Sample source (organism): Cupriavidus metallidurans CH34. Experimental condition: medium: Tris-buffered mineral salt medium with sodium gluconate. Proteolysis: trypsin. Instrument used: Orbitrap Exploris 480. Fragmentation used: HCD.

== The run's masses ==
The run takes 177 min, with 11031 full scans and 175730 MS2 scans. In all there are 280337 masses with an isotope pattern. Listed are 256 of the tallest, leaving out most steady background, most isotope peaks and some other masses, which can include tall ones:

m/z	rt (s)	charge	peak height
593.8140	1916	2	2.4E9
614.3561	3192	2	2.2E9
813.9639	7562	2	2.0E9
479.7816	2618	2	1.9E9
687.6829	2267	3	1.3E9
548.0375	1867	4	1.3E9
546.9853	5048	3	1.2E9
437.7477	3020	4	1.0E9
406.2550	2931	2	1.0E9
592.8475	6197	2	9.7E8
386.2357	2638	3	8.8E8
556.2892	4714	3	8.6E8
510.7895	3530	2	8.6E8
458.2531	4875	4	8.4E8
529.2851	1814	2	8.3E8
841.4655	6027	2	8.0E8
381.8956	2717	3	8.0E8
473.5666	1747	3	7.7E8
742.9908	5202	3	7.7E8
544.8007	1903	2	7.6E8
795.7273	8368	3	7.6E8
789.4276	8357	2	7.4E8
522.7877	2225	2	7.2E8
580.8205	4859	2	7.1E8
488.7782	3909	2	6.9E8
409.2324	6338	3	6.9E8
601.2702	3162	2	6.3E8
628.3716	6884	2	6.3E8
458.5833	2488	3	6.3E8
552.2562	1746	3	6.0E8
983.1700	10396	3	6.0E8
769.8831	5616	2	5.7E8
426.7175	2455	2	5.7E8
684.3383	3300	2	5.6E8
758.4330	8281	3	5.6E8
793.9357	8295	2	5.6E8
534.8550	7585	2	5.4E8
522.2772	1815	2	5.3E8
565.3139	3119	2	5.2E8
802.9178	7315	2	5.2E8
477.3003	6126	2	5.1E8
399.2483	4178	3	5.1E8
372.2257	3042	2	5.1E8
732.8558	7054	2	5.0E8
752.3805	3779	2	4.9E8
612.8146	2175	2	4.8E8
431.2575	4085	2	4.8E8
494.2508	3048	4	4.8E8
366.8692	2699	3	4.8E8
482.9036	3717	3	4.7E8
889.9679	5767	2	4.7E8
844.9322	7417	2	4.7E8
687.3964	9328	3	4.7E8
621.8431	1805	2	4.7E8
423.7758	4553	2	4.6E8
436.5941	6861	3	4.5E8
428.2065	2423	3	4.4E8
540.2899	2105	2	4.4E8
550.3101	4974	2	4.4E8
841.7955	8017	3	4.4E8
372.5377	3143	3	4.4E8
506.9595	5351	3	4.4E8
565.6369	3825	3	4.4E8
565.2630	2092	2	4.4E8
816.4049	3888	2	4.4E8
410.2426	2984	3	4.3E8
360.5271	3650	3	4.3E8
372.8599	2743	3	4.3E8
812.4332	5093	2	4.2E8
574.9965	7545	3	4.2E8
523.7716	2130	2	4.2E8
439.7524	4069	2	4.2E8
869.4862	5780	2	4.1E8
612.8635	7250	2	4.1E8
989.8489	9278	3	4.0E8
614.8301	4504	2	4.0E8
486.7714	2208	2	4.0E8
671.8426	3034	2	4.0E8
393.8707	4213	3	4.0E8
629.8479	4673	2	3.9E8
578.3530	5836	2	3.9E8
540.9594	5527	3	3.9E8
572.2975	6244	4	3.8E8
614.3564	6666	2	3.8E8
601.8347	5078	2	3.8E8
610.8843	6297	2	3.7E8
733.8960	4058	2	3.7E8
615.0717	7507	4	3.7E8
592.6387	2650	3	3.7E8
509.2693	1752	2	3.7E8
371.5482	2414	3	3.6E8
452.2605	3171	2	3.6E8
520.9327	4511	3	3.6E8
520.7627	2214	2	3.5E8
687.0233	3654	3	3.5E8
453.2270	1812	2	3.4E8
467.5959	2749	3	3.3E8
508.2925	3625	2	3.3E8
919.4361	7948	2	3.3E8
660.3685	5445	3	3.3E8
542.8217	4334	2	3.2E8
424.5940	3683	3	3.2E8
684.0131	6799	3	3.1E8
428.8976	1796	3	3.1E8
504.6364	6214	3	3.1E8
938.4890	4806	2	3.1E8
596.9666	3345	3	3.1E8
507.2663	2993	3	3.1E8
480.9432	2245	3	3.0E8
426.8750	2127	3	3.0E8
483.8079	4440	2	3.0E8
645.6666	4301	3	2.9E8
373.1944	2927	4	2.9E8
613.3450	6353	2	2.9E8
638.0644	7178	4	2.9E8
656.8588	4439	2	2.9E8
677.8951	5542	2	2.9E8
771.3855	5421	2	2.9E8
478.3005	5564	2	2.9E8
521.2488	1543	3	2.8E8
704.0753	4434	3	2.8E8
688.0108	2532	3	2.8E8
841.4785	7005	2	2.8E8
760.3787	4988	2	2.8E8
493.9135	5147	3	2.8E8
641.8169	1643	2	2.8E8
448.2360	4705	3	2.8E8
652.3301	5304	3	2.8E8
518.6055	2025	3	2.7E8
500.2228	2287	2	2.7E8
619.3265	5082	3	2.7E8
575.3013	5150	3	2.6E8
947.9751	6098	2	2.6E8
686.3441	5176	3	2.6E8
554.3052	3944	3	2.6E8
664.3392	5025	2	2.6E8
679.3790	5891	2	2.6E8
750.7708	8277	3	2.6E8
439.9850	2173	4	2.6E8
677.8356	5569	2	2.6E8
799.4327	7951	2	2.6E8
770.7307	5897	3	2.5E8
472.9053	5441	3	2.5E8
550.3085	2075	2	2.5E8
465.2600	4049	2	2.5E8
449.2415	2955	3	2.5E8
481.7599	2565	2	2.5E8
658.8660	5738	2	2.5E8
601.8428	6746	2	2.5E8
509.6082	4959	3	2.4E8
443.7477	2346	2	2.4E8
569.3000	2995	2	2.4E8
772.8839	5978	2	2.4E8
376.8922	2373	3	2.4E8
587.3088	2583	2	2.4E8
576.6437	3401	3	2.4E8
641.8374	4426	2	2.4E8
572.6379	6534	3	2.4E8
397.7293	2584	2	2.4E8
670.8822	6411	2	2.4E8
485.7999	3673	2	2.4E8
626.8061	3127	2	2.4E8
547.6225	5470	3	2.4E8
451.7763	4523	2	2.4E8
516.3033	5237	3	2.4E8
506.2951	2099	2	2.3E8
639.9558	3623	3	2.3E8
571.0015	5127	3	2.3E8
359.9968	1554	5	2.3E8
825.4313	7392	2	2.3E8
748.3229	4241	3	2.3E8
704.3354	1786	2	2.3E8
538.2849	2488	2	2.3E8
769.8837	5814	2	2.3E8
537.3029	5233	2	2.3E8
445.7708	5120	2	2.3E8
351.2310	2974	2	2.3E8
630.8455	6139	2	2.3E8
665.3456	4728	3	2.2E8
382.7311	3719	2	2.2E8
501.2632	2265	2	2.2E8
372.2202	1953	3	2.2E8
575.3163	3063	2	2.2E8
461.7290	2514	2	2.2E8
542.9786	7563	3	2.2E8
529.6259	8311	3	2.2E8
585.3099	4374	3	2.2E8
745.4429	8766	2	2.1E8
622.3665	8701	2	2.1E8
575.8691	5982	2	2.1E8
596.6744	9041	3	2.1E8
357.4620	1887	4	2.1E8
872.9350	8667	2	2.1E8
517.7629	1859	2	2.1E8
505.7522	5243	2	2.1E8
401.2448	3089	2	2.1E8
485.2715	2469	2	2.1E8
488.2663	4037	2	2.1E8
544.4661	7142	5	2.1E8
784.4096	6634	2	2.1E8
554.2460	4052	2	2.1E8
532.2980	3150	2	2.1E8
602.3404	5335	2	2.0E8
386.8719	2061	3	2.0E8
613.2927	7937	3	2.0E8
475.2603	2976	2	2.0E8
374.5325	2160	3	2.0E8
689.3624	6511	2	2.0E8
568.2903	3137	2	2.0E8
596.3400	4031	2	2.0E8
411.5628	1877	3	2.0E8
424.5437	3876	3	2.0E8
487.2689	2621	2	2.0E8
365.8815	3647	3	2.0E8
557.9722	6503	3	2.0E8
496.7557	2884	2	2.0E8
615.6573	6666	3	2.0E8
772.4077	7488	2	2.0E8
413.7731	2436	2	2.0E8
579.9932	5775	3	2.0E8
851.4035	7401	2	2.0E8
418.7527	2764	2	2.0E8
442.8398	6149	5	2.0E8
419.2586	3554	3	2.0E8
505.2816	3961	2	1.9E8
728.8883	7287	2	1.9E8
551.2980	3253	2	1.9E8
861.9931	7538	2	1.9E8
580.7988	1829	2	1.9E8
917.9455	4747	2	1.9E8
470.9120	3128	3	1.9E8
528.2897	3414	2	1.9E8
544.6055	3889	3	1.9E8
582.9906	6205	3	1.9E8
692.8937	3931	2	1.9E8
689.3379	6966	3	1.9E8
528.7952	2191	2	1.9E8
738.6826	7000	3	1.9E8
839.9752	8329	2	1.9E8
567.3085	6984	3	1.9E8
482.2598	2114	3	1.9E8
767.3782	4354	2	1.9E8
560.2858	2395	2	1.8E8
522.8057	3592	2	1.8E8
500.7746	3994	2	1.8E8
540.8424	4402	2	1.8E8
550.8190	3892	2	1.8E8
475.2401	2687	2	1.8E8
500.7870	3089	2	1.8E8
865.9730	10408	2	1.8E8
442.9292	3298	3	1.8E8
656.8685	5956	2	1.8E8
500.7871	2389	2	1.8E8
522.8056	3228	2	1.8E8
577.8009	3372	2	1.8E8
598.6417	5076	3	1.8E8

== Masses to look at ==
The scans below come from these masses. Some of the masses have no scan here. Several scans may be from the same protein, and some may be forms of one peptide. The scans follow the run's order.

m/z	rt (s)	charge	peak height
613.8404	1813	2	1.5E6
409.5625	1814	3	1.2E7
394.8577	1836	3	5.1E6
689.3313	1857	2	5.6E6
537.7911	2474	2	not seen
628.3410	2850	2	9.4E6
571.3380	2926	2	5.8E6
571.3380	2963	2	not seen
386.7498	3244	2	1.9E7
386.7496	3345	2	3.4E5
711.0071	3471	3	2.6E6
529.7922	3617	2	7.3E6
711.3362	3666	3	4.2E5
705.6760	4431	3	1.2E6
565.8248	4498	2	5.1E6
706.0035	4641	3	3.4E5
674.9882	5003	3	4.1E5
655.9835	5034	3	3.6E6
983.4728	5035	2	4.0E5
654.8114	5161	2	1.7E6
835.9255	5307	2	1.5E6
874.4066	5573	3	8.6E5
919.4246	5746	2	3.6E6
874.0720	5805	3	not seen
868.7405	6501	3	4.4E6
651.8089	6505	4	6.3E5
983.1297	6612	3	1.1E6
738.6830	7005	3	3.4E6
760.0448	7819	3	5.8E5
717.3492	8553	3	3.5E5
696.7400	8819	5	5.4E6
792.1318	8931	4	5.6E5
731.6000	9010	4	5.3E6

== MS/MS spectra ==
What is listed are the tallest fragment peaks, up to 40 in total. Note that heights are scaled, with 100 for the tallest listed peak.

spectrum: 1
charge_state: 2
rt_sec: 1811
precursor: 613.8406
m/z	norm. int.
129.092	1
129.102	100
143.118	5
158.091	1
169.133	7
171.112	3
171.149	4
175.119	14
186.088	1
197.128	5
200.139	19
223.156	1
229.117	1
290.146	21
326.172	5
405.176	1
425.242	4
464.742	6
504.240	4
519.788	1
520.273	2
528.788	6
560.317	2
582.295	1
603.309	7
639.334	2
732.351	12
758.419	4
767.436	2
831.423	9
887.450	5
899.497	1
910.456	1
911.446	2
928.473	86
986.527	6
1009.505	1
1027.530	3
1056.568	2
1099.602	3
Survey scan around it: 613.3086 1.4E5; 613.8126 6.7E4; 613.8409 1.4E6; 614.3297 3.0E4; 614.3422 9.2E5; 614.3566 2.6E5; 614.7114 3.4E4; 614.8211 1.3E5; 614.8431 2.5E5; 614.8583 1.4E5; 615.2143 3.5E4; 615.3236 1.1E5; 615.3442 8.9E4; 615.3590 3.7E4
Interpretation: VAKPVEVVDDR (0.99)
From: Peptide deformylase (def, Q1LHD9)
Interpreted peaks: {"a2": 143.118, "y1-NH3": 158.091, "int PV-CO": 169.133, "b2": 171.112, "y1": 175.119, "int PV": 197.128, "int AK": 200.139, "int VE": 229.117, "y2": 290.146, "int PVE": 326.172, "y3": 405.176, "int PVEV": 425.242, "y8^2": 464.742, "y4": 504.240, "y9-NH3^2": 520.273, "y9^2": 528.788, "y5": 603.309, "int PVEVVD": 639.334, "y6": 732.351, "y7": 831.423, "y8-H2O": 910.456, "y8-NH3": 911.446, "y8": 928.473, "y9": 1056.568}

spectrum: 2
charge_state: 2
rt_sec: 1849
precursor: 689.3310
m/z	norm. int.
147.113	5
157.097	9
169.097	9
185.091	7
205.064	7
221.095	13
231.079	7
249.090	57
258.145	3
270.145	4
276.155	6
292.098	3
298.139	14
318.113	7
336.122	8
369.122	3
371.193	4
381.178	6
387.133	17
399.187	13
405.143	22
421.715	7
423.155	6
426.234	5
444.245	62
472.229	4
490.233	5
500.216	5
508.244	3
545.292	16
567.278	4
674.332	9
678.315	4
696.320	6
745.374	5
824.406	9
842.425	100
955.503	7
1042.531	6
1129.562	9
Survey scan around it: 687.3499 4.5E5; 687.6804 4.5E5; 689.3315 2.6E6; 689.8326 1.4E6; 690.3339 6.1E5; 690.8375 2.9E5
Interpretation: M[Oxidation]TSSIPAETPAEK (0.99)
From: Short-chain dehydrogenase (Rmet_3902, Q1LGF6)
Interpreted peaks: {"y1": 147.113, "int PA": 169.097, "b2-CH4SO": 185.091, "a2": 221.095, "b2-H2O": 231.079, "b2": 249.090, "y2-H2O": 258.145, "int TPA": 270.145, "y2": 276.155, "int PAE": 298.139, "b3-H2O": 318.113, "b3": 336.122, "int PAET": 399.187, "b4-H2O": 405.143, "y8^2": 421.715, "b4": 423.155, "y4-H2O": 426.234, "y4": 444.245, "y5": 545.292, "int PAETPA": 567.278, "y6": 674.332, "y7": 745.374, "y8-H2O": 824.406, "y8": 842.425, "y9": 955.503, "y10": 1042.531, "y11": 1129.562}

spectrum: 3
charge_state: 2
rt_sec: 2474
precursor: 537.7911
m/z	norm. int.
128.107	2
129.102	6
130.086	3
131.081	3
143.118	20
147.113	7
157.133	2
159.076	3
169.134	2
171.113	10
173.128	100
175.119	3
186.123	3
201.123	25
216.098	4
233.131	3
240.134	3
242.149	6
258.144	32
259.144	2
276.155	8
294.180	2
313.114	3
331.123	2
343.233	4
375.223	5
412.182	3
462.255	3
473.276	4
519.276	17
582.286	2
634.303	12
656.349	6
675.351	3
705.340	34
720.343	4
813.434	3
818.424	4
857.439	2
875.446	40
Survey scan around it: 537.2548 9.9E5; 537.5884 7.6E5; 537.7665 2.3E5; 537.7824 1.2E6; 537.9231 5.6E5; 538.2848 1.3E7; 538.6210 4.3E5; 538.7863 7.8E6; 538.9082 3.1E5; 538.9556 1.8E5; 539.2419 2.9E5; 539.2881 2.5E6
Interpretation: GIALGM[Oxidation]AAAGAR (0.90)
From: Short-chain dehydrogenase (Rmet_3902, Q1LGF6)
Interpreted peaks: {"a2": 143.118, "b2": 171.113, "y1": 175.119, "b3": 242.149, "y8-CH4SO": 656.349, "y8": 720.343}

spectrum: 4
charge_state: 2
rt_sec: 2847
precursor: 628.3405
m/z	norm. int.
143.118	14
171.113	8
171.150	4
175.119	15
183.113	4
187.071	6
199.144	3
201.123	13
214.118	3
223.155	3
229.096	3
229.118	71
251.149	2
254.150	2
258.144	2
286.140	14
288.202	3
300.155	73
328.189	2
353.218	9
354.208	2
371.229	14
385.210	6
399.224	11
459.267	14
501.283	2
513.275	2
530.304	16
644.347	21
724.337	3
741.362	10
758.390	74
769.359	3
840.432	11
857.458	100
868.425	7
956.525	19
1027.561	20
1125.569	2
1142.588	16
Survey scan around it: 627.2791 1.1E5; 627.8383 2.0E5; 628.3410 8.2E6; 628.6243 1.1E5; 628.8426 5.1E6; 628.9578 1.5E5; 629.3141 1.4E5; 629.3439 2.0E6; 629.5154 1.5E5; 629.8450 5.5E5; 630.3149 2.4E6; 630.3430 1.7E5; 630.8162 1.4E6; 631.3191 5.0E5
Interpretation: IDAVVNNAGNLR (0.99)
From: Short-chain dehydrogenase (Rmet_3902, Q1LGF6)
Interpreted peaks: {"int AV-CO": 143.118, "int AV": 171.113, "int VV-CO": 171.150, "y1": 175.119, "int DA": 187.071, "int VV": 199.144, "a2": 201.123, "int VN": 214.118, "b2": 229.118, "int DAV": 286.140, "y2": 288.202, "b3": 300.155, "a4": 371.229, "int DAVV": 385.210, "b4": 399.224, "y4": 459.267, "y5-NH3": 513.275, "y5": 530.304, "y6": 644.347, "y7-NH3": 741.362, "y7": 758.390, "y8-NH3": 840.432, "y8": 857.458, "y9": 956.525, "y10": 1027.561, "y11-NH3": 1125.569, "y11": 1142.588}

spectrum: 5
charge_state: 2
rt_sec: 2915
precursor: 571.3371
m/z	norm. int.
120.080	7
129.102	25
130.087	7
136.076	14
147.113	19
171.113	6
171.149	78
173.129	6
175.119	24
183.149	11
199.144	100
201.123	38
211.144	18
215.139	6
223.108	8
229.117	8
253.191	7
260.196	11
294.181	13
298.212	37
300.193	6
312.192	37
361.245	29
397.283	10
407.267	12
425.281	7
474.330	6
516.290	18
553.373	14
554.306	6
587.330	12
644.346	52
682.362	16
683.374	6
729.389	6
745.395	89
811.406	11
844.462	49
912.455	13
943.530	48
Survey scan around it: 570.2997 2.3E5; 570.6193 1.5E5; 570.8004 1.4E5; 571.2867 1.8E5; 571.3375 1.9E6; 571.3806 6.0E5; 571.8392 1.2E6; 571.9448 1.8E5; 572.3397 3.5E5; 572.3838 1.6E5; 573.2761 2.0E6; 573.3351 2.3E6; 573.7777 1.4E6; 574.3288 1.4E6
Interpretation: VVVVTGAGGGIGR (0.99)
From: Short-chain dehydrogenase (Rmet_3902, Q1LGF6)
Interpreted peaks: {"int GI": 171.113, "a2": 171.149, "int VT-CO": 173.129, "y1": 175.119, "b2": 199.144, "int VT": 201.123, "b3": 298.212, "int VVT": 300.193, "b4": 397.283, "y6": 516.290, "y7": 587.330, "y8": 644.346, "y9": 745.395, "y10": 844.462, "y11": 943.530}

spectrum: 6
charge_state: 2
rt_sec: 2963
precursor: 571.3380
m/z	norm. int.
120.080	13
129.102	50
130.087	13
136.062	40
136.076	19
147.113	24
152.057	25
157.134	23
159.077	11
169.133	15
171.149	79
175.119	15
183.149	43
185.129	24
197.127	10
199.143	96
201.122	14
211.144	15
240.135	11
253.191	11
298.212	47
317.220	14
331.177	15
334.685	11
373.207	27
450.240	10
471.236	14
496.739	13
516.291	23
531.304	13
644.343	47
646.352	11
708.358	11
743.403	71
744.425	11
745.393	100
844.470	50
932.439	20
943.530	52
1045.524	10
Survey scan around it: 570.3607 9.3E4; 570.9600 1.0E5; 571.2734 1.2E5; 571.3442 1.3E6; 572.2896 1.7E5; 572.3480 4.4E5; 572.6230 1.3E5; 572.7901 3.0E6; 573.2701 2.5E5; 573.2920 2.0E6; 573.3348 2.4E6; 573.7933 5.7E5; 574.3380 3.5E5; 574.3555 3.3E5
Same precursor as scan 5. Shared peaks include scan 5's b2, b3, y1, y6, y8, y9, y10 and y11.
Interpretation: VVVVTGAGGGIGR (0.99)
From: Short-chain dehydrogenase (Rmet_3902, Q1LGF6)
Interpreted peaks: {"int TG": 159.077, "a2": 171.149, "y1": 175.119, "b2": 199.143, "int VT": 201.122, "b3": 298.212, "y6": 516.291, "y8": 644.343, "y9": 745.393, "y10": 844.470, "y11": 943.530}

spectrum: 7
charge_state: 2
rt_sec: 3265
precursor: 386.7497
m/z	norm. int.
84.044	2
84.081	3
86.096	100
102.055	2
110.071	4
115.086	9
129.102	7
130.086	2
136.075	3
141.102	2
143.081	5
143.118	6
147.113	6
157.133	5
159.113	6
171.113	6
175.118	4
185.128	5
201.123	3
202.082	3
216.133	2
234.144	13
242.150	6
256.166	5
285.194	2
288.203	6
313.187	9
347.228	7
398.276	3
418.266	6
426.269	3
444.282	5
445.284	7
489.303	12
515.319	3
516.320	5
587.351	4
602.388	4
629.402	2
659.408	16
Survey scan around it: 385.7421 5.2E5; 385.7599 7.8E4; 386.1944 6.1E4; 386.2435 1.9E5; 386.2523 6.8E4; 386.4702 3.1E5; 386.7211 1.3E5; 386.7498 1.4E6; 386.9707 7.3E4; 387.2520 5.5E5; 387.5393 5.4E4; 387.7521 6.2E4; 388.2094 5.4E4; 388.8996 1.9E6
Interpretation: LGIAALSK (0.99)
From: Short-chain dehydrogenase (Rmet_3902, Q1LGF6)
Interpreted peaks: {"immonium K-NH3": 84.081, "immonium L/I": 86.096, "int AA-CO": 115.086, "y1-H2O": 129.102, "y1-NH3": 130.086, "int AA": 143.081, "a2": 143.118, "y1": 147.113, "int IA-CO": 157.133, "b2": 171.113, "int IA": 185.128, "y4-NH3^2": 201.123, "y2-H2O": 216.133, "y2": 234.144, "int GIA": 242.150, "int IAA": 256.166, "int GIAA": 313.187, "y3": 347.228, "a5": 398.276, "y4": 418.266, "b5": 426.269, "y5": 489.303, "y6": 602.388, "y7": 659.408}

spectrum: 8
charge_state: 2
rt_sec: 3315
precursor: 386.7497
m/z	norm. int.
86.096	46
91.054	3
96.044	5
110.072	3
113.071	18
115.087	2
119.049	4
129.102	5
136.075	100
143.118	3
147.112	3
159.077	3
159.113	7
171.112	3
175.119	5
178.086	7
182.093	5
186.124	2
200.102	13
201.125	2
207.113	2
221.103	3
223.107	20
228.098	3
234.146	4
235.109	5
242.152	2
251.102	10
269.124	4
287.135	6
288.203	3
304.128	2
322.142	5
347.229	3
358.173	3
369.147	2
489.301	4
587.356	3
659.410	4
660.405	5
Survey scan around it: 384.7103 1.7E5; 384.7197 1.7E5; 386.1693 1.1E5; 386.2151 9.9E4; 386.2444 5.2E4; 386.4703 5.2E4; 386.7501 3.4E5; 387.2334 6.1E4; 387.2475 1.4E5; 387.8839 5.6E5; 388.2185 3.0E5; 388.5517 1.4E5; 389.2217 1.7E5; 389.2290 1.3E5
Same precursor as scan 7. Shared peaks include scan 7's b2, y1, y2, y3, y5 and y7.
Interpretation: LGIAALSK (0.99)
From: Short-chain dehydrogenase (Rmet_3902, Q1LGF6)
Interpreted peaks: {"immonium L/I": 86.096, "y1-H2O": 129.102, "a2": 143.118, "y1": 147.112, "b2": 171.112, "y4-NH3^2": 201.125, "y2": 234.146, "int GIA": 242.152, "y3": 347.229, "y5": 489.301, "y7": 659.410}

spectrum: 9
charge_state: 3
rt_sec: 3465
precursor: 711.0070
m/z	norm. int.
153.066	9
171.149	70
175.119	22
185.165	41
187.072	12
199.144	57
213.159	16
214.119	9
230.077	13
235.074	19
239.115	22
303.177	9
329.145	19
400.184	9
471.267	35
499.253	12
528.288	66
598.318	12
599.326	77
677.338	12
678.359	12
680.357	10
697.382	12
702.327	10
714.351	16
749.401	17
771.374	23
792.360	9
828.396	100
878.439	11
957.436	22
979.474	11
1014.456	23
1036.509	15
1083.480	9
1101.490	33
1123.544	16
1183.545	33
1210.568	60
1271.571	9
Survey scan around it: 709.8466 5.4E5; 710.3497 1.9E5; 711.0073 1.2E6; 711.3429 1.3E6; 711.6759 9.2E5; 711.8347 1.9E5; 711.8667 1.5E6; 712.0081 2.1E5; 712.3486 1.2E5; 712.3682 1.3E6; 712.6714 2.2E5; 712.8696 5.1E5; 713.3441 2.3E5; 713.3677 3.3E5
Interpretation: VVVNDLGVSM[Oxidation]SGEGGDAGPAQR (0.99)
From: Short-chain dehydrogenase (Rmet_3902, Q1LGF6)
Interpreted peaks: {"a2": 171.149, "y1": 175.119, "int GE": 187.072, "b2": 199.144, "int VN": 214.119, "int ND": 230.077, "int SM[Oxidation]": 235.074, "y2": 303.177, "int VND": 329.145, "int NDLG": 400.184, "y4": 471.267, "y5": 528.288, "y6": 599.326, "b7-NH3": 680.357, "b7": 697.382, "y7": 714.351, "y8": 771.374, "y9": 828.396, "y10": 957.436, "y11": 1014.456, "y12-H2O": 1083.480, "y12": 1101.490}

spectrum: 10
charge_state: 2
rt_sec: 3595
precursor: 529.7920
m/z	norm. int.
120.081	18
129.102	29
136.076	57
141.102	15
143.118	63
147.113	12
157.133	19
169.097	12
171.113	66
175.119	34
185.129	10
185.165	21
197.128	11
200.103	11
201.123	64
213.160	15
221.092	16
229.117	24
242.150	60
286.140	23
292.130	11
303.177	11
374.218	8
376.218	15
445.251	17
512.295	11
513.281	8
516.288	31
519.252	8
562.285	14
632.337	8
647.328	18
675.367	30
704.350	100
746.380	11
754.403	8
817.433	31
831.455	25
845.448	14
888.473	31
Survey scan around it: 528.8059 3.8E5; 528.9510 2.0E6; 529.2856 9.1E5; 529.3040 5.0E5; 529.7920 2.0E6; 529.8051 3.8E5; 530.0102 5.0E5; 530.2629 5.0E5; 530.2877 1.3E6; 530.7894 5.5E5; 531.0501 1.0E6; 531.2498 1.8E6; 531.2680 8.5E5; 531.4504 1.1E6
Compared with scan 3, the neutral mass is about 16.00 Da lighter. Recurring here: that scan's b2, b3 and y1. Shifted by that mass: scan 3's y8 to 704.350.
Interpretation: GIALGMAAAGAR (0.99)
From: Short-chain dehydrogenase (Rmet_3902, Q1LGF6)
Interpreted peaks: {"a2": 143.118, "int IA-CO": 157.133, "b2": 171.113, "y1": 175.119, "int IA": 185.129, "int AAG": 200.103, "b3": 242.150, "y3": 303.177, "y4": 374.218, "y5": 445.251, "y6": 516.288, "y7": 647.328, "y8": 704.350, "y9": 817.433, "y10": 888.473}
Probably mixed in: DLGVLADTGAK [z=2] - y1 147.113, b2 229.117, b3 286.140, y4 376.218, y6 562.285, y7 675.367, y9 831.455

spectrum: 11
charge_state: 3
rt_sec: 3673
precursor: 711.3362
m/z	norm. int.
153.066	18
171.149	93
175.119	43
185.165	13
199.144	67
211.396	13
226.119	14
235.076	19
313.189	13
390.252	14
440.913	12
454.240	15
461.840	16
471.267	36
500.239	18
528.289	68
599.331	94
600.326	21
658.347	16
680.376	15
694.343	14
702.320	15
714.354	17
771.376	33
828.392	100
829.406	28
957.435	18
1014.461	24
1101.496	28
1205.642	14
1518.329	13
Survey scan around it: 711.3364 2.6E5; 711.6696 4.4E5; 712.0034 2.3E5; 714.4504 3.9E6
Compared with scan 9, the neutral mass is about 0.99 Da heavier. Recurring here: scan 9's y5, y6, y7, y8, y9, y10, y11 and y12.
Interpretation: VVVN[Deamidated]DLGVSM[Oxidation]SGEGGDAGPAQR (0.90)
From: Short-chain dehydrogenase (Rmet_3902, Q1LGF6)
Interpreted peaks: {"a2": 171.149, "y1": 175.119, "b2": 199.144, "int AGP": 226.119, "int SM[Oxidation]": 235.076, "y4-NH3": 454.240, "y4": 471.267, "y5": 528.289, "y6": 599.331, "y7": 714.354, "y8": 771.376, "y9": 828.392, "y10": 957.435, "y11": 1014.461, "y12": 1101.496}

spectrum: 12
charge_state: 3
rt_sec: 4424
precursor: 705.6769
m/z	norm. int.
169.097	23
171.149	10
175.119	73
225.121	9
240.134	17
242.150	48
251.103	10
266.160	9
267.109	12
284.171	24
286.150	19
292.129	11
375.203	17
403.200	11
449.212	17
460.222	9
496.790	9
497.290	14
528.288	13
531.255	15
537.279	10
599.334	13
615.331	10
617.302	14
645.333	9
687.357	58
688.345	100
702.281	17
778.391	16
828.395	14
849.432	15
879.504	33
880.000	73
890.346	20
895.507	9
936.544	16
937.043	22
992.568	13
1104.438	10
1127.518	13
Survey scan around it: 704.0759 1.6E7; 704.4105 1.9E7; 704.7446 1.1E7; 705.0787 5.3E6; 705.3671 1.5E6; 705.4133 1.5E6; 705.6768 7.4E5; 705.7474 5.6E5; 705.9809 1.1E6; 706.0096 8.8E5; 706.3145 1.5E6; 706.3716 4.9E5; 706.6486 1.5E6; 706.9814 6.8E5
Compared with scan 9, the neutral mass is about 15.99 Da lighter. Recurring here: that scan's y1, y5, y6 and y9.
Interpretation: VVVNDLGVSMSGEGGDAGPAQR (0.60)
From: Short-chain dehydrogenase (Rmet_3902, Q1LGF6), if the peptide is right
Interpreted peaks: {"a2": 171.149, "y1": 175.119, "y2-NH3": 286.150, "y5": 528.288, "y6": 599.334, "y9": 828.395}

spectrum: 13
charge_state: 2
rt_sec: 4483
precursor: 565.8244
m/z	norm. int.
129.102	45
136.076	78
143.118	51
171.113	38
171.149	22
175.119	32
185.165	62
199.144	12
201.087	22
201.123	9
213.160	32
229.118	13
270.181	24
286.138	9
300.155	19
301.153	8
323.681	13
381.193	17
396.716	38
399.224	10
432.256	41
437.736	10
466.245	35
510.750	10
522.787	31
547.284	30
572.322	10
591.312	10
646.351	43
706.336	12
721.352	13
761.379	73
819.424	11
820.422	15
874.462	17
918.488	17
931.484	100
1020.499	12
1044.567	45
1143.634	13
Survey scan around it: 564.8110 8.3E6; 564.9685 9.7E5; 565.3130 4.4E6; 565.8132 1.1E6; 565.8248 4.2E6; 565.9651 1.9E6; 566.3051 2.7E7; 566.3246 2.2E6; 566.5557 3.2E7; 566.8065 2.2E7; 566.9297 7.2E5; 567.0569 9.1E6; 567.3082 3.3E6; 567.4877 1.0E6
Interpretation: VIVIDISESR (0.99)
From: Peptide deformylase (def, Q1LHD9)
Interpreted peaks: {"y1": 175.119, "a2": 185.165, "b2": 213.160, "y5": 591.312, "y6": 706.336, "y7": 819.424, "y8": 918.488}

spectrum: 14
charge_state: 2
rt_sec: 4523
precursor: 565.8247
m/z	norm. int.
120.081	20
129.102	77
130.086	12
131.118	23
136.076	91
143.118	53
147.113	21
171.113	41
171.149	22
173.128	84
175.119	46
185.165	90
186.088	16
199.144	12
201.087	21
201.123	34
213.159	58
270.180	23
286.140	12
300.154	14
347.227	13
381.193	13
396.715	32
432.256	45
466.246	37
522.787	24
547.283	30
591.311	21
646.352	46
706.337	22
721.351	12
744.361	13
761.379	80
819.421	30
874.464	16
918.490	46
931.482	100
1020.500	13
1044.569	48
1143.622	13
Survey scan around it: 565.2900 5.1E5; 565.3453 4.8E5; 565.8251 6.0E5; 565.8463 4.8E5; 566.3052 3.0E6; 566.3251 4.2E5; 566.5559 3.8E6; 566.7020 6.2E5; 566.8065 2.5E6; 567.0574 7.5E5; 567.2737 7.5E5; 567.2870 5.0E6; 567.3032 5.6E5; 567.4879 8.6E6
Same precursor as scan 13. The peaks in common include that scan's b2, y1, y5, y6, y7 and y8.
Interpretation: VIVIDISESR (0.99)
From: Peptide deformylase (def, Q1LHD9)
Interpreted peaks: {"y1": 175.119, "a2": 185.165, "b2": 213.159, "y5": 591.311, "y6": 706.337, "y7": 819.421, "y8": 918.490}

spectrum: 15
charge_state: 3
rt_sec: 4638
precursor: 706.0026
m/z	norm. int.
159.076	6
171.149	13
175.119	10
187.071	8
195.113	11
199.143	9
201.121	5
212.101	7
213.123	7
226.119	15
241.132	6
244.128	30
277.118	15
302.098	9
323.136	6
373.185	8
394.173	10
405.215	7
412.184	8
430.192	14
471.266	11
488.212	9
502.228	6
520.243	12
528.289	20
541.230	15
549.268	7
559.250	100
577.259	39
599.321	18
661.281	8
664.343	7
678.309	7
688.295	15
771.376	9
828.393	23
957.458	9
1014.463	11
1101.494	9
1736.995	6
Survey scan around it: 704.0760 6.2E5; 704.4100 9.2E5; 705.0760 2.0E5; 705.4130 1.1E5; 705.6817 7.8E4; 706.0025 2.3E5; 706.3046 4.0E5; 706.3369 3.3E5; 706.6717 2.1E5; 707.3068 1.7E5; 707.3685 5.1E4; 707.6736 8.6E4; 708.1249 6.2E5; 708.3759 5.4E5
Compared with scan 11, the neutral mass is about 16.00 Da lighter. The peaks in common include scan 11's y1, y4, y5, y6, y8, y9, y11 and y12.
Interpretation: VVVN[Deamidated]DLGVSMSGEGGDAGPAQR (0.90)
From: Short-chain dehydrogenase (Rmet_3902, Q1LGF6)
Interpreted peaks: {"a2": 171.149, "y1": 175.119, "b2": 199.143, "int AGP": 226.119, "int GVS": 244.128, "y4": 471.266, "y5": 528.289, "y6": 599.321, "y8": 771.376, "y9": 828.393, "y11": 1014.463, "y12": 1101.494}

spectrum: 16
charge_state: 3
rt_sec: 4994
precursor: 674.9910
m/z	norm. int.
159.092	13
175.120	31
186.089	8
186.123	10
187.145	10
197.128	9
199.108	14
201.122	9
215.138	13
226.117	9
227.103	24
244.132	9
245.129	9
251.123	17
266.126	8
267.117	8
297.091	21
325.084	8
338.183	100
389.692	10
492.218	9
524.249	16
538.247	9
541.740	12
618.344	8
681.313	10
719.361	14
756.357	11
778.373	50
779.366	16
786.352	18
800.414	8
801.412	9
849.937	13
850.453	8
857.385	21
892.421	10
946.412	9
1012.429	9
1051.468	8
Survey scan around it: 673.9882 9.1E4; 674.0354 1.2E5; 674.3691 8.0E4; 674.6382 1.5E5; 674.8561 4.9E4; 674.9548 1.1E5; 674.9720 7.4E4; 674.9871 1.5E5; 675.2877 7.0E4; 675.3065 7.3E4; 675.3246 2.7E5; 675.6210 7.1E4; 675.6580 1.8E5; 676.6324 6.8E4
Interpretation: K[Carbamidomethyl]VWEEGC[Carbamidomethyl]LSVPEVYDR (0.35)
From: Peptide deformylase (def, Q1LHD9), if the peptide is right
Interpreted peaks: {"immonium W": 159.092, "y1": 175.120, "y6^2": 389.692, "y6": 778.373, "b7": 946.412}

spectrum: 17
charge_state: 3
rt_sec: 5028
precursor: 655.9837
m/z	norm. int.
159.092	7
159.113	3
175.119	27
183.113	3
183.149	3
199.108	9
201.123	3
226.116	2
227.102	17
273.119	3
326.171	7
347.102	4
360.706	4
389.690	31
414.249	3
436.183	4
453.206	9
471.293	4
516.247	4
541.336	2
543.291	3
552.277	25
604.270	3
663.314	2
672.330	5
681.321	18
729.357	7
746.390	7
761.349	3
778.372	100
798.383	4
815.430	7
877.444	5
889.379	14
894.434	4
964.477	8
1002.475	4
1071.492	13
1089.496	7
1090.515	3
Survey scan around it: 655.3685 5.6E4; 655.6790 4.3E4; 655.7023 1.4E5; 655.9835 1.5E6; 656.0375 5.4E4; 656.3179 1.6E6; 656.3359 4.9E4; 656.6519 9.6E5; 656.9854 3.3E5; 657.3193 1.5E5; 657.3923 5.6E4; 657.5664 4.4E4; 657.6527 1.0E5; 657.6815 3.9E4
Interpretation: KVWEEGC[Carbamidomethyl]LSVPEVYDR (0.99)
From: Peptide deformylase (def, Q1LHD9)
Interpreted peaks: {"immonium W": 159.092, "y1": 175.119, "int LS-H2O": 183.113, "int PE-CO": 199.108, "int LS": 201.123, "int PE": 227.102, "y2-NH3": 273.119, "int VPE": 326.171, "int EGC[Carbamidomethyl]": 347.102, "y6^2": 389.690, "b3": 414.249, "y3-NH3": 436.183, "y3": 453.206, "b4": 543.291, "y4": 552.277, "y5-H2O": 663.314, "b5": 672.330, "y5": 681.321, "b6": 729.357, "y6-NH3": 761.349, "y6": 778.372, "y7": 877.444, "b7": 889.379, "y8": 964.477, "b8": 1002.475, "b9-H2O": 1071.492, "b9": 1089.496}

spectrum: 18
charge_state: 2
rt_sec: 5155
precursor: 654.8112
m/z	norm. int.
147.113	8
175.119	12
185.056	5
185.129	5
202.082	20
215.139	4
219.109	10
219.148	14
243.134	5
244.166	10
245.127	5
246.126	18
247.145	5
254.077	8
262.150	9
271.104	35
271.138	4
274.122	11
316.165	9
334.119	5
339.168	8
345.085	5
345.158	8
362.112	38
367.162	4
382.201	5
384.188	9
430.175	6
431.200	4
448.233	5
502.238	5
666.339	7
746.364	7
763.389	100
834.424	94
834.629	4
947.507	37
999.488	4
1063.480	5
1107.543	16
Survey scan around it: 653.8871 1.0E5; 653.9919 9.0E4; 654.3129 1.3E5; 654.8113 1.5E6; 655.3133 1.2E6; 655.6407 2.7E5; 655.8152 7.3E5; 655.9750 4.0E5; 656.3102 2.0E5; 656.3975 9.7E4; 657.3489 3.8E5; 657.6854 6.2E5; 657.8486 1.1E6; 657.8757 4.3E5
Interpretation: SNC[Carbamidomethyl]IAPFAWSR (0.99)
From: Short-chain dehydrogenase (Rmet_3902, Q1LGF6)
Interpreted peaks: {"y1": 175.119, "b2-NH3": 185.056, "int IA": 185.129, "b2": 202.082, "y2-NH3": 245.127, "int C[Carbamidomethyl]I-CO": 246.126, "y2": 262.150, "int C[Carbamidomethyl]I": 274.122, "int APF": 316.165, "a3": 334.119, "b3-NH3": 345.085, "int C[Carbamidomethyl]IA": 345.158, "b3": 362.112, "y6^2": 382.201, "y3-NH3": 431.200, "y3": 448.233, "y4-NH3": 502.238, "y5": 666.339, "y6-NH3": 746.364, "y6": 763.389, "y7": 834.424, "y8": 947.507, "y9": 1107.543}

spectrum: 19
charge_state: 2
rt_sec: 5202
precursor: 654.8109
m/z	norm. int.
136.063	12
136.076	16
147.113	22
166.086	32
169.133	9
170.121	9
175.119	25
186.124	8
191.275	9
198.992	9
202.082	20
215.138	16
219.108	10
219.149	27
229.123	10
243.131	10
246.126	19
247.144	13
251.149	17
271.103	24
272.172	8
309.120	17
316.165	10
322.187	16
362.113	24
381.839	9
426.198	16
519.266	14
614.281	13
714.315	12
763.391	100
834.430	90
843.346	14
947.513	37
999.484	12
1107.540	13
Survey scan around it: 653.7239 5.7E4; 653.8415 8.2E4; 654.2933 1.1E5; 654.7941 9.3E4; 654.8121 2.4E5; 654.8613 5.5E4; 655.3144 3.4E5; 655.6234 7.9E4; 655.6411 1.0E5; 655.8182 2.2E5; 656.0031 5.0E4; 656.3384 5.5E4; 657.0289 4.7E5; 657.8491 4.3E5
Same precursor as scan 18. Recurring here: scan 18's b2, b3, y1, y6, y7, y8 and y9.
Interpretation: SNC[Carbamidomethyl]IAPFAWSR (0.99)
From: Short-chain dehydrogenase (Rmet_3902, Q1LGF6)
Interpreted peaks: {"y1": 175.119, "b2": 202.082, "int APF": 316.165, "b3": 362.113, "y4": 519.266, "y6": 763.391, "y7": 834.430, "y8": 947.513, "y9": 1107.540}

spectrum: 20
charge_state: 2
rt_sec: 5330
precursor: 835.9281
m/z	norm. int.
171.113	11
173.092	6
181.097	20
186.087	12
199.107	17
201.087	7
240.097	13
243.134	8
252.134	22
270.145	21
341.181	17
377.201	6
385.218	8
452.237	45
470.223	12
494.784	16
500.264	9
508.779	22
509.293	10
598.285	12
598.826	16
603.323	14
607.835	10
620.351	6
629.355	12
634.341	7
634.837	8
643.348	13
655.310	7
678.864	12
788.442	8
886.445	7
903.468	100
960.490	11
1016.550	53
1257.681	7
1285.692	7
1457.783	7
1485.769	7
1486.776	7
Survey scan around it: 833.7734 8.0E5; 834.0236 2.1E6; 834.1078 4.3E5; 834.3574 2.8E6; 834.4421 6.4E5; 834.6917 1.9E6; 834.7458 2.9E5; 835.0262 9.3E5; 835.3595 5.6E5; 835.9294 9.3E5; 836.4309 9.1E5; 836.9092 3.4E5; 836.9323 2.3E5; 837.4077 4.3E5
Interpretation: ANEIMLM[Oxidation]SHSRPIR (0.55) / ANEIM[Oxidation]LMSHSRPIR (0.05)
The doubt is over which residue is modified.
From: a variant or close relative of Short-chain dehydrogenase (Rmet_3902, Q1LGF6), if the peptide is right
Interpreted peaks, assuming the first: {"b2": 186.087, "y8^2": 500.264, "b6-NH3": 655.310, "y11^2": 678.864, "y12": 1485.769, "y12 M+1": 1486.776}

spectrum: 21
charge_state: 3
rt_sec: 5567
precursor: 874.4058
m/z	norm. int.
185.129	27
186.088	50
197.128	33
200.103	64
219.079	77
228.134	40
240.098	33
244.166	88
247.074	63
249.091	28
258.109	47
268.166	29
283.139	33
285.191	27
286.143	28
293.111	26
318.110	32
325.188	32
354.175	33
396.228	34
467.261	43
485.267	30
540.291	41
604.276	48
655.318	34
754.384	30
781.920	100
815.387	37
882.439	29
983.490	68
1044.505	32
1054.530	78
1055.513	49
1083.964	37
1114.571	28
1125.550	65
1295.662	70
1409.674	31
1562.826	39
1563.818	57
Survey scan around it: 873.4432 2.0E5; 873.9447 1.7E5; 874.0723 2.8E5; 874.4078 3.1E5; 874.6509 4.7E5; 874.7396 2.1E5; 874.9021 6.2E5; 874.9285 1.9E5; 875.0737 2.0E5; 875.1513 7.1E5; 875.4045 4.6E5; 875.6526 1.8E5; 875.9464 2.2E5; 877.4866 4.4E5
Interpretation: DMAETM[Oxidation]YEAPGIGLAATQVDVHER as its M+1 isotope (0.90)
From: Peptide deformylase (def, Q1LHD9)
Interpreted peaks: {"int LA": 185.129, "a2": 219.079, "int QV": 228.134, "b2": 247.074, "int TM[Oxidation]": 249.091, "int PGI": 268.166, "int YE": 293.111, "b3": 318.110, "int PGIG": 325.188, "y4": 540.291, "y5": 655.318, "y6": 754.384, "y15^2": 781.920, "y7": 882.439, "y8": 983.490, "y9": 1054.530, "y10": 1125.550, "y12": 1295.662, "y15": 1562.826, "y15 M+1": 1563.818}

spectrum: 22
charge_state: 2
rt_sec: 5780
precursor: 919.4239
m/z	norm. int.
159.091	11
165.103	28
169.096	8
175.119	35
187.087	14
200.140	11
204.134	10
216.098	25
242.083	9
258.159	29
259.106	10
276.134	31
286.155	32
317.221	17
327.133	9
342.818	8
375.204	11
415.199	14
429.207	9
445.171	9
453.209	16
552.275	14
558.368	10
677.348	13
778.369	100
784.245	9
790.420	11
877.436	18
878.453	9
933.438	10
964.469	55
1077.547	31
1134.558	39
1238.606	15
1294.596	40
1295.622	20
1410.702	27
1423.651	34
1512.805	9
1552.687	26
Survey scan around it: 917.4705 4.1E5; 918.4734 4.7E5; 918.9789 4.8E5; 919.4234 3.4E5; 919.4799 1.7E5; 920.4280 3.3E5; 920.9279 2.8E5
Against scan 17, the neutral mass is about 128.10 Da lighter. The peaks in common include that scan's y1, y3, y4, y6, y7 and y8. Moved by the same mass: that scan's b3 to 286.155 (b2 here), b4 to 415.199 (b3 here).
Interpretation: VWEEGC[Carbamidomethyl]LSVPEVYDR (0.99)
From: Peptide deformylase (def, Q1LHD9)
Interpreted peaks: {"immonium W": 159.091, "y1": 175.119, "a2": 258.159, "b2": 286.155, "b3": 415.199, "int WEE": 445.171, "y3": 453.209, "y4": 552.275, "y6": 778.369, "y7": 877.436, "y8": 964.469, "y9": 1077.547, "y11": 1294.596, "y12": 1423.651, "y13": 1552.687}
Probably mixed in: NTNVYLGSAELAAIC[Carbamidomethyl]SR [z=2] - b2 216.098, b4 429.207, y7 790.420, y11 1134.558, y13 1410.702

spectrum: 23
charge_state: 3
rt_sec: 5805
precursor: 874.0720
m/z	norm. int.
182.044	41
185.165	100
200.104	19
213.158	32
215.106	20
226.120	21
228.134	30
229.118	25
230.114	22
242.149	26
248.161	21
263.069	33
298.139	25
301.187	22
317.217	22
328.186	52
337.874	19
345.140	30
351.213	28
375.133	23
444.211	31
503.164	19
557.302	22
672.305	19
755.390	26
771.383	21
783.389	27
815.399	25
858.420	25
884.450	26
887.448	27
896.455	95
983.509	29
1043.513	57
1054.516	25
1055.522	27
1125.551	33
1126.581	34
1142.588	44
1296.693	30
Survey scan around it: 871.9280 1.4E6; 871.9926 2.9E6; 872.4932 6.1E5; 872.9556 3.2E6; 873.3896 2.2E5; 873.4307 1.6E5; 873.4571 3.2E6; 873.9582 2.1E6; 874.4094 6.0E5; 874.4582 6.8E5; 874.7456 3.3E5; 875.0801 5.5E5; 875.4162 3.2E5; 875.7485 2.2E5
Interpretation: DM[Oxidation]AETMYEAPGIGLAATQVDVHER (0.55)
From: Peptide deformylase (def, Q1LHD9), if the peptide is right
Interpreted peaks: {"b2": 263.069, "y8": 983.509, "y9": 1054.516, "y9 M+1": 1055.522, "y10": 1125.551}

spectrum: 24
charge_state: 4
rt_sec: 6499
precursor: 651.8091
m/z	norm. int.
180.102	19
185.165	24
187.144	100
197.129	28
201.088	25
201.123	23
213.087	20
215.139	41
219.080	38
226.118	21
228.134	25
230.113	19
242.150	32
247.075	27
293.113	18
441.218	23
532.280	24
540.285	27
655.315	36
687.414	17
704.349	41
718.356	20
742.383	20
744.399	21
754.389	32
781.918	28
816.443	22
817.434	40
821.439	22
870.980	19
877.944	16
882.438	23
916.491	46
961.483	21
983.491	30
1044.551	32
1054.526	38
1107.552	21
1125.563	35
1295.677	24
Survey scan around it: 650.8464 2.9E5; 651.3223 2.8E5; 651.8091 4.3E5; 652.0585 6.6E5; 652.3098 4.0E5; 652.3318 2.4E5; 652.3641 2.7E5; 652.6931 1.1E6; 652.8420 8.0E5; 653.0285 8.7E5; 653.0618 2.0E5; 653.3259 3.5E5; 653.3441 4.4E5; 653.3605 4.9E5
Interpretation: DMAETMYEAPGIGLAATQVDVHER (0.99)
From: Peptide deformylase (def, Q1LHD9)
Interpreted peaks: {"a2": 219.080, "int APG": 226.118, "int GIG": 228.134, "int GLA": 242.150, "b2": 247.075, "y3": 441.218, "y4": 540.285, "y5": 655.315, "y6": 754.389, "y15^2": 781.918, "y16^2": 817.434, "y7": 882.438, "y8": 983.491, "y9": 1054.526, "y10-H2O": 1107.552, "y10": 1125.563, "y12": 1295.677}

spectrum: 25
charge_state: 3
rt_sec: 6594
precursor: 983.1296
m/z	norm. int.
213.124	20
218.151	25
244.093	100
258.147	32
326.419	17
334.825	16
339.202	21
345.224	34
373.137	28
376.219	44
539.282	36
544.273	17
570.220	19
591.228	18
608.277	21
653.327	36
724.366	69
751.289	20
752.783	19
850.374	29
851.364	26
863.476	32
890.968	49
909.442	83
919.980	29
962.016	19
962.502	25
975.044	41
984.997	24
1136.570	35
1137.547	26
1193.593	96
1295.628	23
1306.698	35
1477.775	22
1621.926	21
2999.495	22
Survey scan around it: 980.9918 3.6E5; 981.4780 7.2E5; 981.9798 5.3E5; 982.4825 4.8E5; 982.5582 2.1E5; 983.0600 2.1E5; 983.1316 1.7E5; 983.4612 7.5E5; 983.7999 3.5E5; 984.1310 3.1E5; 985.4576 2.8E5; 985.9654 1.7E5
Interpretation: DQESGAYVNMTSTSGLIGNLGQANYSAAK (0.90)
From: Short-chain dehydrogenase (Rmet_3902, Q1LGF6)
Interpreted peaks: {"y2": 218.151, "b2": 244.093, "int SGL": 258.147, "b3": 373.137, "y4": 376.219, "y5": 539.282, "b6-H2O": 570.220, "y6": 653.327, "y7": 724.366, "b7": 751.289, "y9": 909.442, "y11": 1136.570, "y12": 1193.593}

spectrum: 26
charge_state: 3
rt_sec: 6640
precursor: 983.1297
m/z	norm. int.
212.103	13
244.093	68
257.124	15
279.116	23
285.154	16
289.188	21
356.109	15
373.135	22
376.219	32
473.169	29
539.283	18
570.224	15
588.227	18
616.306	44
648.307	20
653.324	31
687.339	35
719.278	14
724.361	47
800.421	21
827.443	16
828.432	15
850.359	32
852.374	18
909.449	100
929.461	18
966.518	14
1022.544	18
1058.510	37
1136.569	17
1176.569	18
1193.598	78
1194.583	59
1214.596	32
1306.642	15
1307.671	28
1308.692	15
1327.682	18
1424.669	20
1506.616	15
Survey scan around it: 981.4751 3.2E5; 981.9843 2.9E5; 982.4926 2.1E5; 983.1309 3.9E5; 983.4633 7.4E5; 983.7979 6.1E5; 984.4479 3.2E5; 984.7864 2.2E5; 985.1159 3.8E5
The same precursor as scan 25. The peaks in common include that scan's b3, y4, y5, y6, y7, y9, y11 and y12.
Interpretation: DQESGAYVNMTSTSGLIGNLGQANYSAAK (0.90)
From: Short-chain dehydrogenase (Rmet_3902, Q1LGF6)
Interpreted peaks: {"b2": 244.093, "int GQA": 257.124, "int IGN": 285.154, "y3": 289.188, "b3-NH3": 356.109, "b3": 373.135, "y4": 376.219, "y5": 539.283, "b6-H2O": 570.224, "b6": 588.227, "y6": 653.324, "y7": 724.361, "b8": 850.359, "y9": 909.449, "y11": 1136.569, "y12-NH3": 1176.569, "y12": 1193.598}

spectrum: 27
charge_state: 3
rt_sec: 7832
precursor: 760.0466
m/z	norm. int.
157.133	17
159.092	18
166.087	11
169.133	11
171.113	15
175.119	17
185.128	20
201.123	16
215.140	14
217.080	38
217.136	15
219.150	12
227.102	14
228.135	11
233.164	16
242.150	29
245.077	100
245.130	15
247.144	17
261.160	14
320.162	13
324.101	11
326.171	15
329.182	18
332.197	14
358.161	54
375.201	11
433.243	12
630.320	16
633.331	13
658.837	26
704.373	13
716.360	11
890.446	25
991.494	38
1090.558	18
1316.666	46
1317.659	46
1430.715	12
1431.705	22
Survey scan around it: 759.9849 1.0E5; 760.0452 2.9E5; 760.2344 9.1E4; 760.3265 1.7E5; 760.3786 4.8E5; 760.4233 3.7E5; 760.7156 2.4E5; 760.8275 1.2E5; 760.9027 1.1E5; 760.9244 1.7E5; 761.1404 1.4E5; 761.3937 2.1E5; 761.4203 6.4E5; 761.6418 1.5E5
Interpretation: DELMVFINPEVTWASENRK (0.99)
From: Peptide deformylase (def, Q1LHD9)
Interpreted peaks: {"immonium W": 159.092, "int VT": 201.123, "a2": 217.080, "int LM-CO": 217.136, "int VF-CO": 219.150, "int PE": 227.102, "int IN": 228.135, "int FI-CO": 233.164, "b2": 245.077, "int LM": 245.130, "int VF": 247.144, "int FI": 261.160, "int PEV": 326.171, "b3": 358.161, "int FIN": 375.201, "y5": 633.331, "y11^2": 658.837, "y6": 704.373, "y7": 890.446, "y8": 991.494, "y9": 1090.558, "y11": 1316.666, "y11 M+1": 1317.659, "y12": 1430.715}

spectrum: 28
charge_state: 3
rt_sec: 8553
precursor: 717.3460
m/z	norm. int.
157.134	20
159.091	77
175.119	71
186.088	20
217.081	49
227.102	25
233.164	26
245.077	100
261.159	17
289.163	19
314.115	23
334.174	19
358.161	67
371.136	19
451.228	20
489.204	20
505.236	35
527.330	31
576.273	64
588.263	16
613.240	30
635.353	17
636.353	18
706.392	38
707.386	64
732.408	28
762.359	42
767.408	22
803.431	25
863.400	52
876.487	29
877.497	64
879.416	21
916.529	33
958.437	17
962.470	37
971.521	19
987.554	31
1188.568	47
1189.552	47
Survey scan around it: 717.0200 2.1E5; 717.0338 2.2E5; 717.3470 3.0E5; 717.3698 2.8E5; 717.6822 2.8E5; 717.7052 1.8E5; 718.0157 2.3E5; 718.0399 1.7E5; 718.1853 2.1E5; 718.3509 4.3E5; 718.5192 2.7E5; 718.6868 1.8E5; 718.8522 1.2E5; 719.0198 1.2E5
Compared with scan 27, the neutral mass is about 128.10 Da lighter. Shared peaks include scan 27's b2 and b3. Shifted by that mass: that scan's y5 to 505.236 (y4 here), y6 to 576.273 (y5 here), y7 to 762.359 (y6 here), y8 to 863.400 (y7 here).
Interpretation: DELMVFINPEVTWASENR (0.99)
From: Peptide deformylase (def, Q1LHD9)
Interpreted peaks: {"immonium W": 159.091, "y1": 175.119, "a2": 217.081, "int PE": 227.102, "int FI-CO": 233.164, "b2": 245.077, "int FI": 261.159, "y2": 289.163, "b3": 358.161, "b4": 489.204, "y4": 505.236, "y5": 576.273, "b5": 588.263, "y6": 762.359, "y7": 863.400, "b8": 962.470, "b10": 1188.568}

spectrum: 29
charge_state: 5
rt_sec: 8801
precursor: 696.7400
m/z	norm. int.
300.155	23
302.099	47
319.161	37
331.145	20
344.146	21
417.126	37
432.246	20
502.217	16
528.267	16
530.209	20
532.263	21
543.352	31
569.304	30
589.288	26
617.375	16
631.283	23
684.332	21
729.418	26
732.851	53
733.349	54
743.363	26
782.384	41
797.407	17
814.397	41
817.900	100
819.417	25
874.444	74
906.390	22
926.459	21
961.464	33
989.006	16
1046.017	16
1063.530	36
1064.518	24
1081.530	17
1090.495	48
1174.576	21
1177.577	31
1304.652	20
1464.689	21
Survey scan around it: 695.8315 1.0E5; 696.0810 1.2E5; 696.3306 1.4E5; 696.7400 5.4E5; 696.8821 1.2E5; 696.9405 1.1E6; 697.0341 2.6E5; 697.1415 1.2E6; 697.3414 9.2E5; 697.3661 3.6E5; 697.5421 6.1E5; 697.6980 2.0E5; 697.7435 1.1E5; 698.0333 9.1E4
Interpretation: ALDEKGEAFELDADDLLAVC[Carbamidomethyl]IQHEIDHLDGK (0.99)
From: Peptide deformylase (def, Q1LHD9)
Interpreted peaks: {"b3": 300.155, "int DAD": 302.099, "y3": 319.161, "int AVC[Carbamidomethyl]": 331.145, "int DDL": 344.146, "int DADD": 417.126, "y4": 432.246, "y9^2": 532.263, "y5": 569.304, "y6": 684.332, "y12^2": 732.851, "y12^2 M+1": 733.349, "b7": 743.363, "y13^2": 782.384, "b8": 814.397, "y14^2": 817.900, "y15^2": 874.444, "y8": 926.459, "b9": 961.464, "y18^2": 1046.017, "y19^2": 1081.530, "b10": 1090.495, "y11": 1304.652, "y12": 1464.689}

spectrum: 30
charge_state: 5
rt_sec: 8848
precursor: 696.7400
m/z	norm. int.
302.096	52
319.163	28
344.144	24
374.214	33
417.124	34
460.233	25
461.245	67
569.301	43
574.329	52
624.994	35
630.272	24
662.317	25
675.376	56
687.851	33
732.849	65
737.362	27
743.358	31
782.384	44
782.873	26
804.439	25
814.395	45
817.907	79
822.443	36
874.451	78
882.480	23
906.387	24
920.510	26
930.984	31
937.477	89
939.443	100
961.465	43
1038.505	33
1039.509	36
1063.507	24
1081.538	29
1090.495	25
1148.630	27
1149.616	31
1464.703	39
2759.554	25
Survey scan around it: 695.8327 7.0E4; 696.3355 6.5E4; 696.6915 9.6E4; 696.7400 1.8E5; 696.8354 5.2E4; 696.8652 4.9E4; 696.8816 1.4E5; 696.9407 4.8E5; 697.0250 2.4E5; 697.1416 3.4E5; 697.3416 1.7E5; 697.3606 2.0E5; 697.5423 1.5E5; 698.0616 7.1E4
Same precursor as scan 29. The peaks in common include that scan's y3, y5, y12, y12^2, y13^2, y14^2, y15^2 and y19^2.
Interpretation: ALDEKGEAFELDADDLLAVC[Carbamidomethyl]IQHEIDHLDGK (0.90)
From: Peptide deformylase (def, Q1LHD9)
Interpreted peaks: {"y3": 319.163, "int DDL": 344.144, "int DADD": 417.124, "y5": 569.301, "y12^2": 732.849, "b7": 743.358, "y13^2": 782.384, "b8": 814.395, "y14^2": 817.907, "y15^2": 874.451, "y16^2": 930.984, "b9": 961.465, "y9": 1063.507, "y19^2": 1081.538, "b10": 1090.495, "y12": 1464.703}
Probably mixed in: GDVHGGTLMAVLDFTLSGAAR [z=3] - y4 374.214, y5 461.245, y6 574.329, y7 675.376, b8 737.362, y8 822.443, y9 937.477, b11 1038.505

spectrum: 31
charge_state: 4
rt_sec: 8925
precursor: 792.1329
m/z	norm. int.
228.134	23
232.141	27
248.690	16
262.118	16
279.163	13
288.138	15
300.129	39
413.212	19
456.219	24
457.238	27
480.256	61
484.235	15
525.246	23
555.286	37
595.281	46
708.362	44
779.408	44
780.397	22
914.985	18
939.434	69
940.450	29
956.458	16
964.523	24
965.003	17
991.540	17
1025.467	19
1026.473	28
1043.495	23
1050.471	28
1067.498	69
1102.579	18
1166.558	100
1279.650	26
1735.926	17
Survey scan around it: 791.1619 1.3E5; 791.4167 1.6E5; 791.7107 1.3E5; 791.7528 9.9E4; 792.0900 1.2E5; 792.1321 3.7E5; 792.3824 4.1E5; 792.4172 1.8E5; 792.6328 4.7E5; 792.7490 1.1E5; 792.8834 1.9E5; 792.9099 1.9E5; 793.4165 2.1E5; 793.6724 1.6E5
Interpretation: AAGGQAVANTDSVSTWAGGNAIVQC[Carbamidomethyl]ALDTFGR (0.90)
From: Short-chain dehydrogenase (Rmet_3902, Q1LGF6)
Interpreted peaks: {"int VQ": 228.134, "y2": 232.141, "int AGGN": 300.129, "b6": 456.219, "y4": 480.256, "y9-H2O^2": 525.246, "b7": 555.286, "y5": 595.281, "y6": 708.362, "y7": 779.408, "y8": 939.434, "b11": 956.458, "b12-H2O": 1025.467, "b12": 1043.495, "y9-NH3": 1050.471, "y9": 1067.498, "y10": 1166.558, "y11": 1279.650}

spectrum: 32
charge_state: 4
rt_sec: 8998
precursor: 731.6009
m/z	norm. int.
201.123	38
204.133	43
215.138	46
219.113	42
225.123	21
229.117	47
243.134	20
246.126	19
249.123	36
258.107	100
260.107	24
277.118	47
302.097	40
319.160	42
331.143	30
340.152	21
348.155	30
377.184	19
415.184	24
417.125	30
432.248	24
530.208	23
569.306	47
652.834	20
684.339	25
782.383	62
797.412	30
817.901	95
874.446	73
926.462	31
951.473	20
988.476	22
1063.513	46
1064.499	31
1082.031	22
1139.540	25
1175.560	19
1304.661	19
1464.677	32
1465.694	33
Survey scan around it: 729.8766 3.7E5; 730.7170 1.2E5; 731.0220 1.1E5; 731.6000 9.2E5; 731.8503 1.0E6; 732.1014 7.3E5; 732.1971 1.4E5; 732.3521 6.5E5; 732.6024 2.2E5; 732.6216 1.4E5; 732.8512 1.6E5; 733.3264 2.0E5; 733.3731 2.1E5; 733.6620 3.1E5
Against scan 29, this peptide measures about 556.29 Da lighter. Recurring here: that scan's y5, y6, y8, y11, y12, y13^2, y14^2 and y15^2. Moved by the same mass: scan 29's b8 to 258.107 (b3 here).
Interpretation: GEAFELDADDLLAVC[Carbamidomethyl]IQHEIDHLDGK (0.99)
From: Peptide deformylase (def, Q1LHD9)
Interpreted peaks: {"int LD-CO": 201.123, "y2": 204.133, "int EL-CO": 215.138, "int AF": 219.113, "int EL-H2O": 225.123, "int LD": 229.117, "int EL": 243.134, "int FE-CO": 249.123, "b3": 258.107, "int VC[Carbamidomethyl]": 260.107, "int FE": 277.118, "int DAD": 302.097, "y3": 319.160, "int AVC[Carbamidomethyl]": 331.143, "int EAF": 348.155, "int LDAD": 415.184, "int DADD": 417.125, "y4": 432.248, "y5": 569.306, "y11^2": 652.834, "y6": 684.339, "y13^2": 782.383, "y7": 797.412, "y14^2": 817.901, "y15^2": 874.446, "y8": 926.462, "y9": 1063.513, "y11": 1304.661, "y12": 1464.677}

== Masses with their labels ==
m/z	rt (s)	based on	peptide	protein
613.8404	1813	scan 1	VAKPVEVVDDR	def
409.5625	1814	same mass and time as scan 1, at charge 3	VAKPVEVVDDR	def
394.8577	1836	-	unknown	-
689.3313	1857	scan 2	M[Oxidation]TSSIPAETPAEK	Short-chain dehydrogenase (Q1LGF6)
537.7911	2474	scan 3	GIALGM[Oxidation]AAAGAR	Short-chain dehydrogenase (Q1LGF6)
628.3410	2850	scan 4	IDAVVNNAGNLR	Short-chain dehydrogenase (Q1LGF6)
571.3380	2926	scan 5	VVVVTGAGGGIGR	Short-chain dehydrogenase (Q1LGF6)
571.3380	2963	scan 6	VVVVTGAGGGIGR	Short-chain dehydrogenase (Q1LGF6)
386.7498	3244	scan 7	LGIAALSK	Short-chain dehydrogenase (Q1LGF6)
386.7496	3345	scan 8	LGIAALSK	Short-chain dehydrogenase (Q1LGF6)
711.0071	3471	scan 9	VVVNDLGVSM[Oxidation]SGEGGDAGPAQR	Short-chain dehydrogenase (Q1LGF6)
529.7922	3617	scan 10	GIALGMAAAGAR	Short-chain dehydrogenase (Q1LGF6)
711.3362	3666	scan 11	VVVN[Deamidated]DLGVSM[Oxidation]SGEGGDAGPAQR	Short-chain dehydrogenase (Q1LGF6)
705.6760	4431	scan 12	VVVNDLGVSMSGEGGDAGPAQR (uncertain)	Short-chain dehydrogenase (Q1LGF6), if the peptide is right
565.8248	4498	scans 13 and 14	VIVIDISESR	def
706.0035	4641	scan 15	VVVN[Deamidated]DLGVSMSGEGGDAGPAQR	Short-chain dehydrogenase (Q1LGF6)
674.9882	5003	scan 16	K[Carbamidomethyl]VWEEGC[Carbamidomethyl]LSVPEVYDR (only a guess)	def, if the peptide is right
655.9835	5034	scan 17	KVWEEGC[Carbamidomethyl]LSVPEVYDR	def
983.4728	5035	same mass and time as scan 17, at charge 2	KVWEEGC[Carbamidomethyl]LSVPEVYDR	def
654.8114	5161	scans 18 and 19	SNC[Carbamidomethyl]IAPFAWSR	Short-chain dehydrogenase (Q1LGF6)
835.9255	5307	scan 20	ANEIMLM[Oxidation]SHSRPIR (uncertain)	a variant or close relative of Short-chain dehydrogenase (Q1LGF6), if the peptide is right
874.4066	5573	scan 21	DMAETM[Oxidation]YEAPGIGLAATQVDVHER as its M+1 isotope	def
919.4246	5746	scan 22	VWEEGC[Carbamidomethyl]LSVPEVYDR	def
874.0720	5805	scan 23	DM[Oxidation]AETMYEAPGIGLAATQVDVHER (uncertain)	def, if the peptide is right
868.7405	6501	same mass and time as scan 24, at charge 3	DMAETMYEAPGIGLAATQVDVHER	def
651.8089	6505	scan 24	DMAETMYEAPGIGLAATQVDVHER	def
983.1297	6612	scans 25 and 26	DQESGAYVNMTSTSGLIGNLGQANYSAAK	Short-chain dehydrogenase (Q1LGF6)
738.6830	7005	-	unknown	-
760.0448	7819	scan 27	DELMVFINPEVTWASENRK	def
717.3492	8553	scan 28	DELMVFINPEVTWASENR	def
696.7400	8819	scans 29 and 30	ALDEKGEAFELDADDLLAVC[Carbamidomethyl]IQHEIDHLDGK	def
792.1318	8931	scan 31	AAGGQAVANTDSVSTWAGGNAIVQC[Carbamidomethyl]ALDTFGR	Short-chain dehydrogenase (Q1LGF6)
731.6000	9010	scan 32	GEAFELDADDLLAVC[Carbamidomethyl]IQHEIDHLDGK	def

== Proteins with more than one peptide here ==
- Scans 1, 13, 14, 17, 21, 22, 24, 27, 28, 29, 30 and 32: 9 peptides of Peptide deformylase (def, Q1LHD9). These scans cover residues 17-27, 34-101 and 112-142 of its 168 residues. Scans 16 and 23 may belong here too.
- Scans 2, 3, 4, 5, 6, 7, 8, 9, 10, 11, 15, 18, 19, 25, 26 and 31: 9 peptides of Short-chain dehydrogenase (Rmet_3902, Q1LGF6). These scans cover residues 55-101, 108-151, 187-223 and 236-259 of its 350 residues. Scans 12 and 20 may belong here too.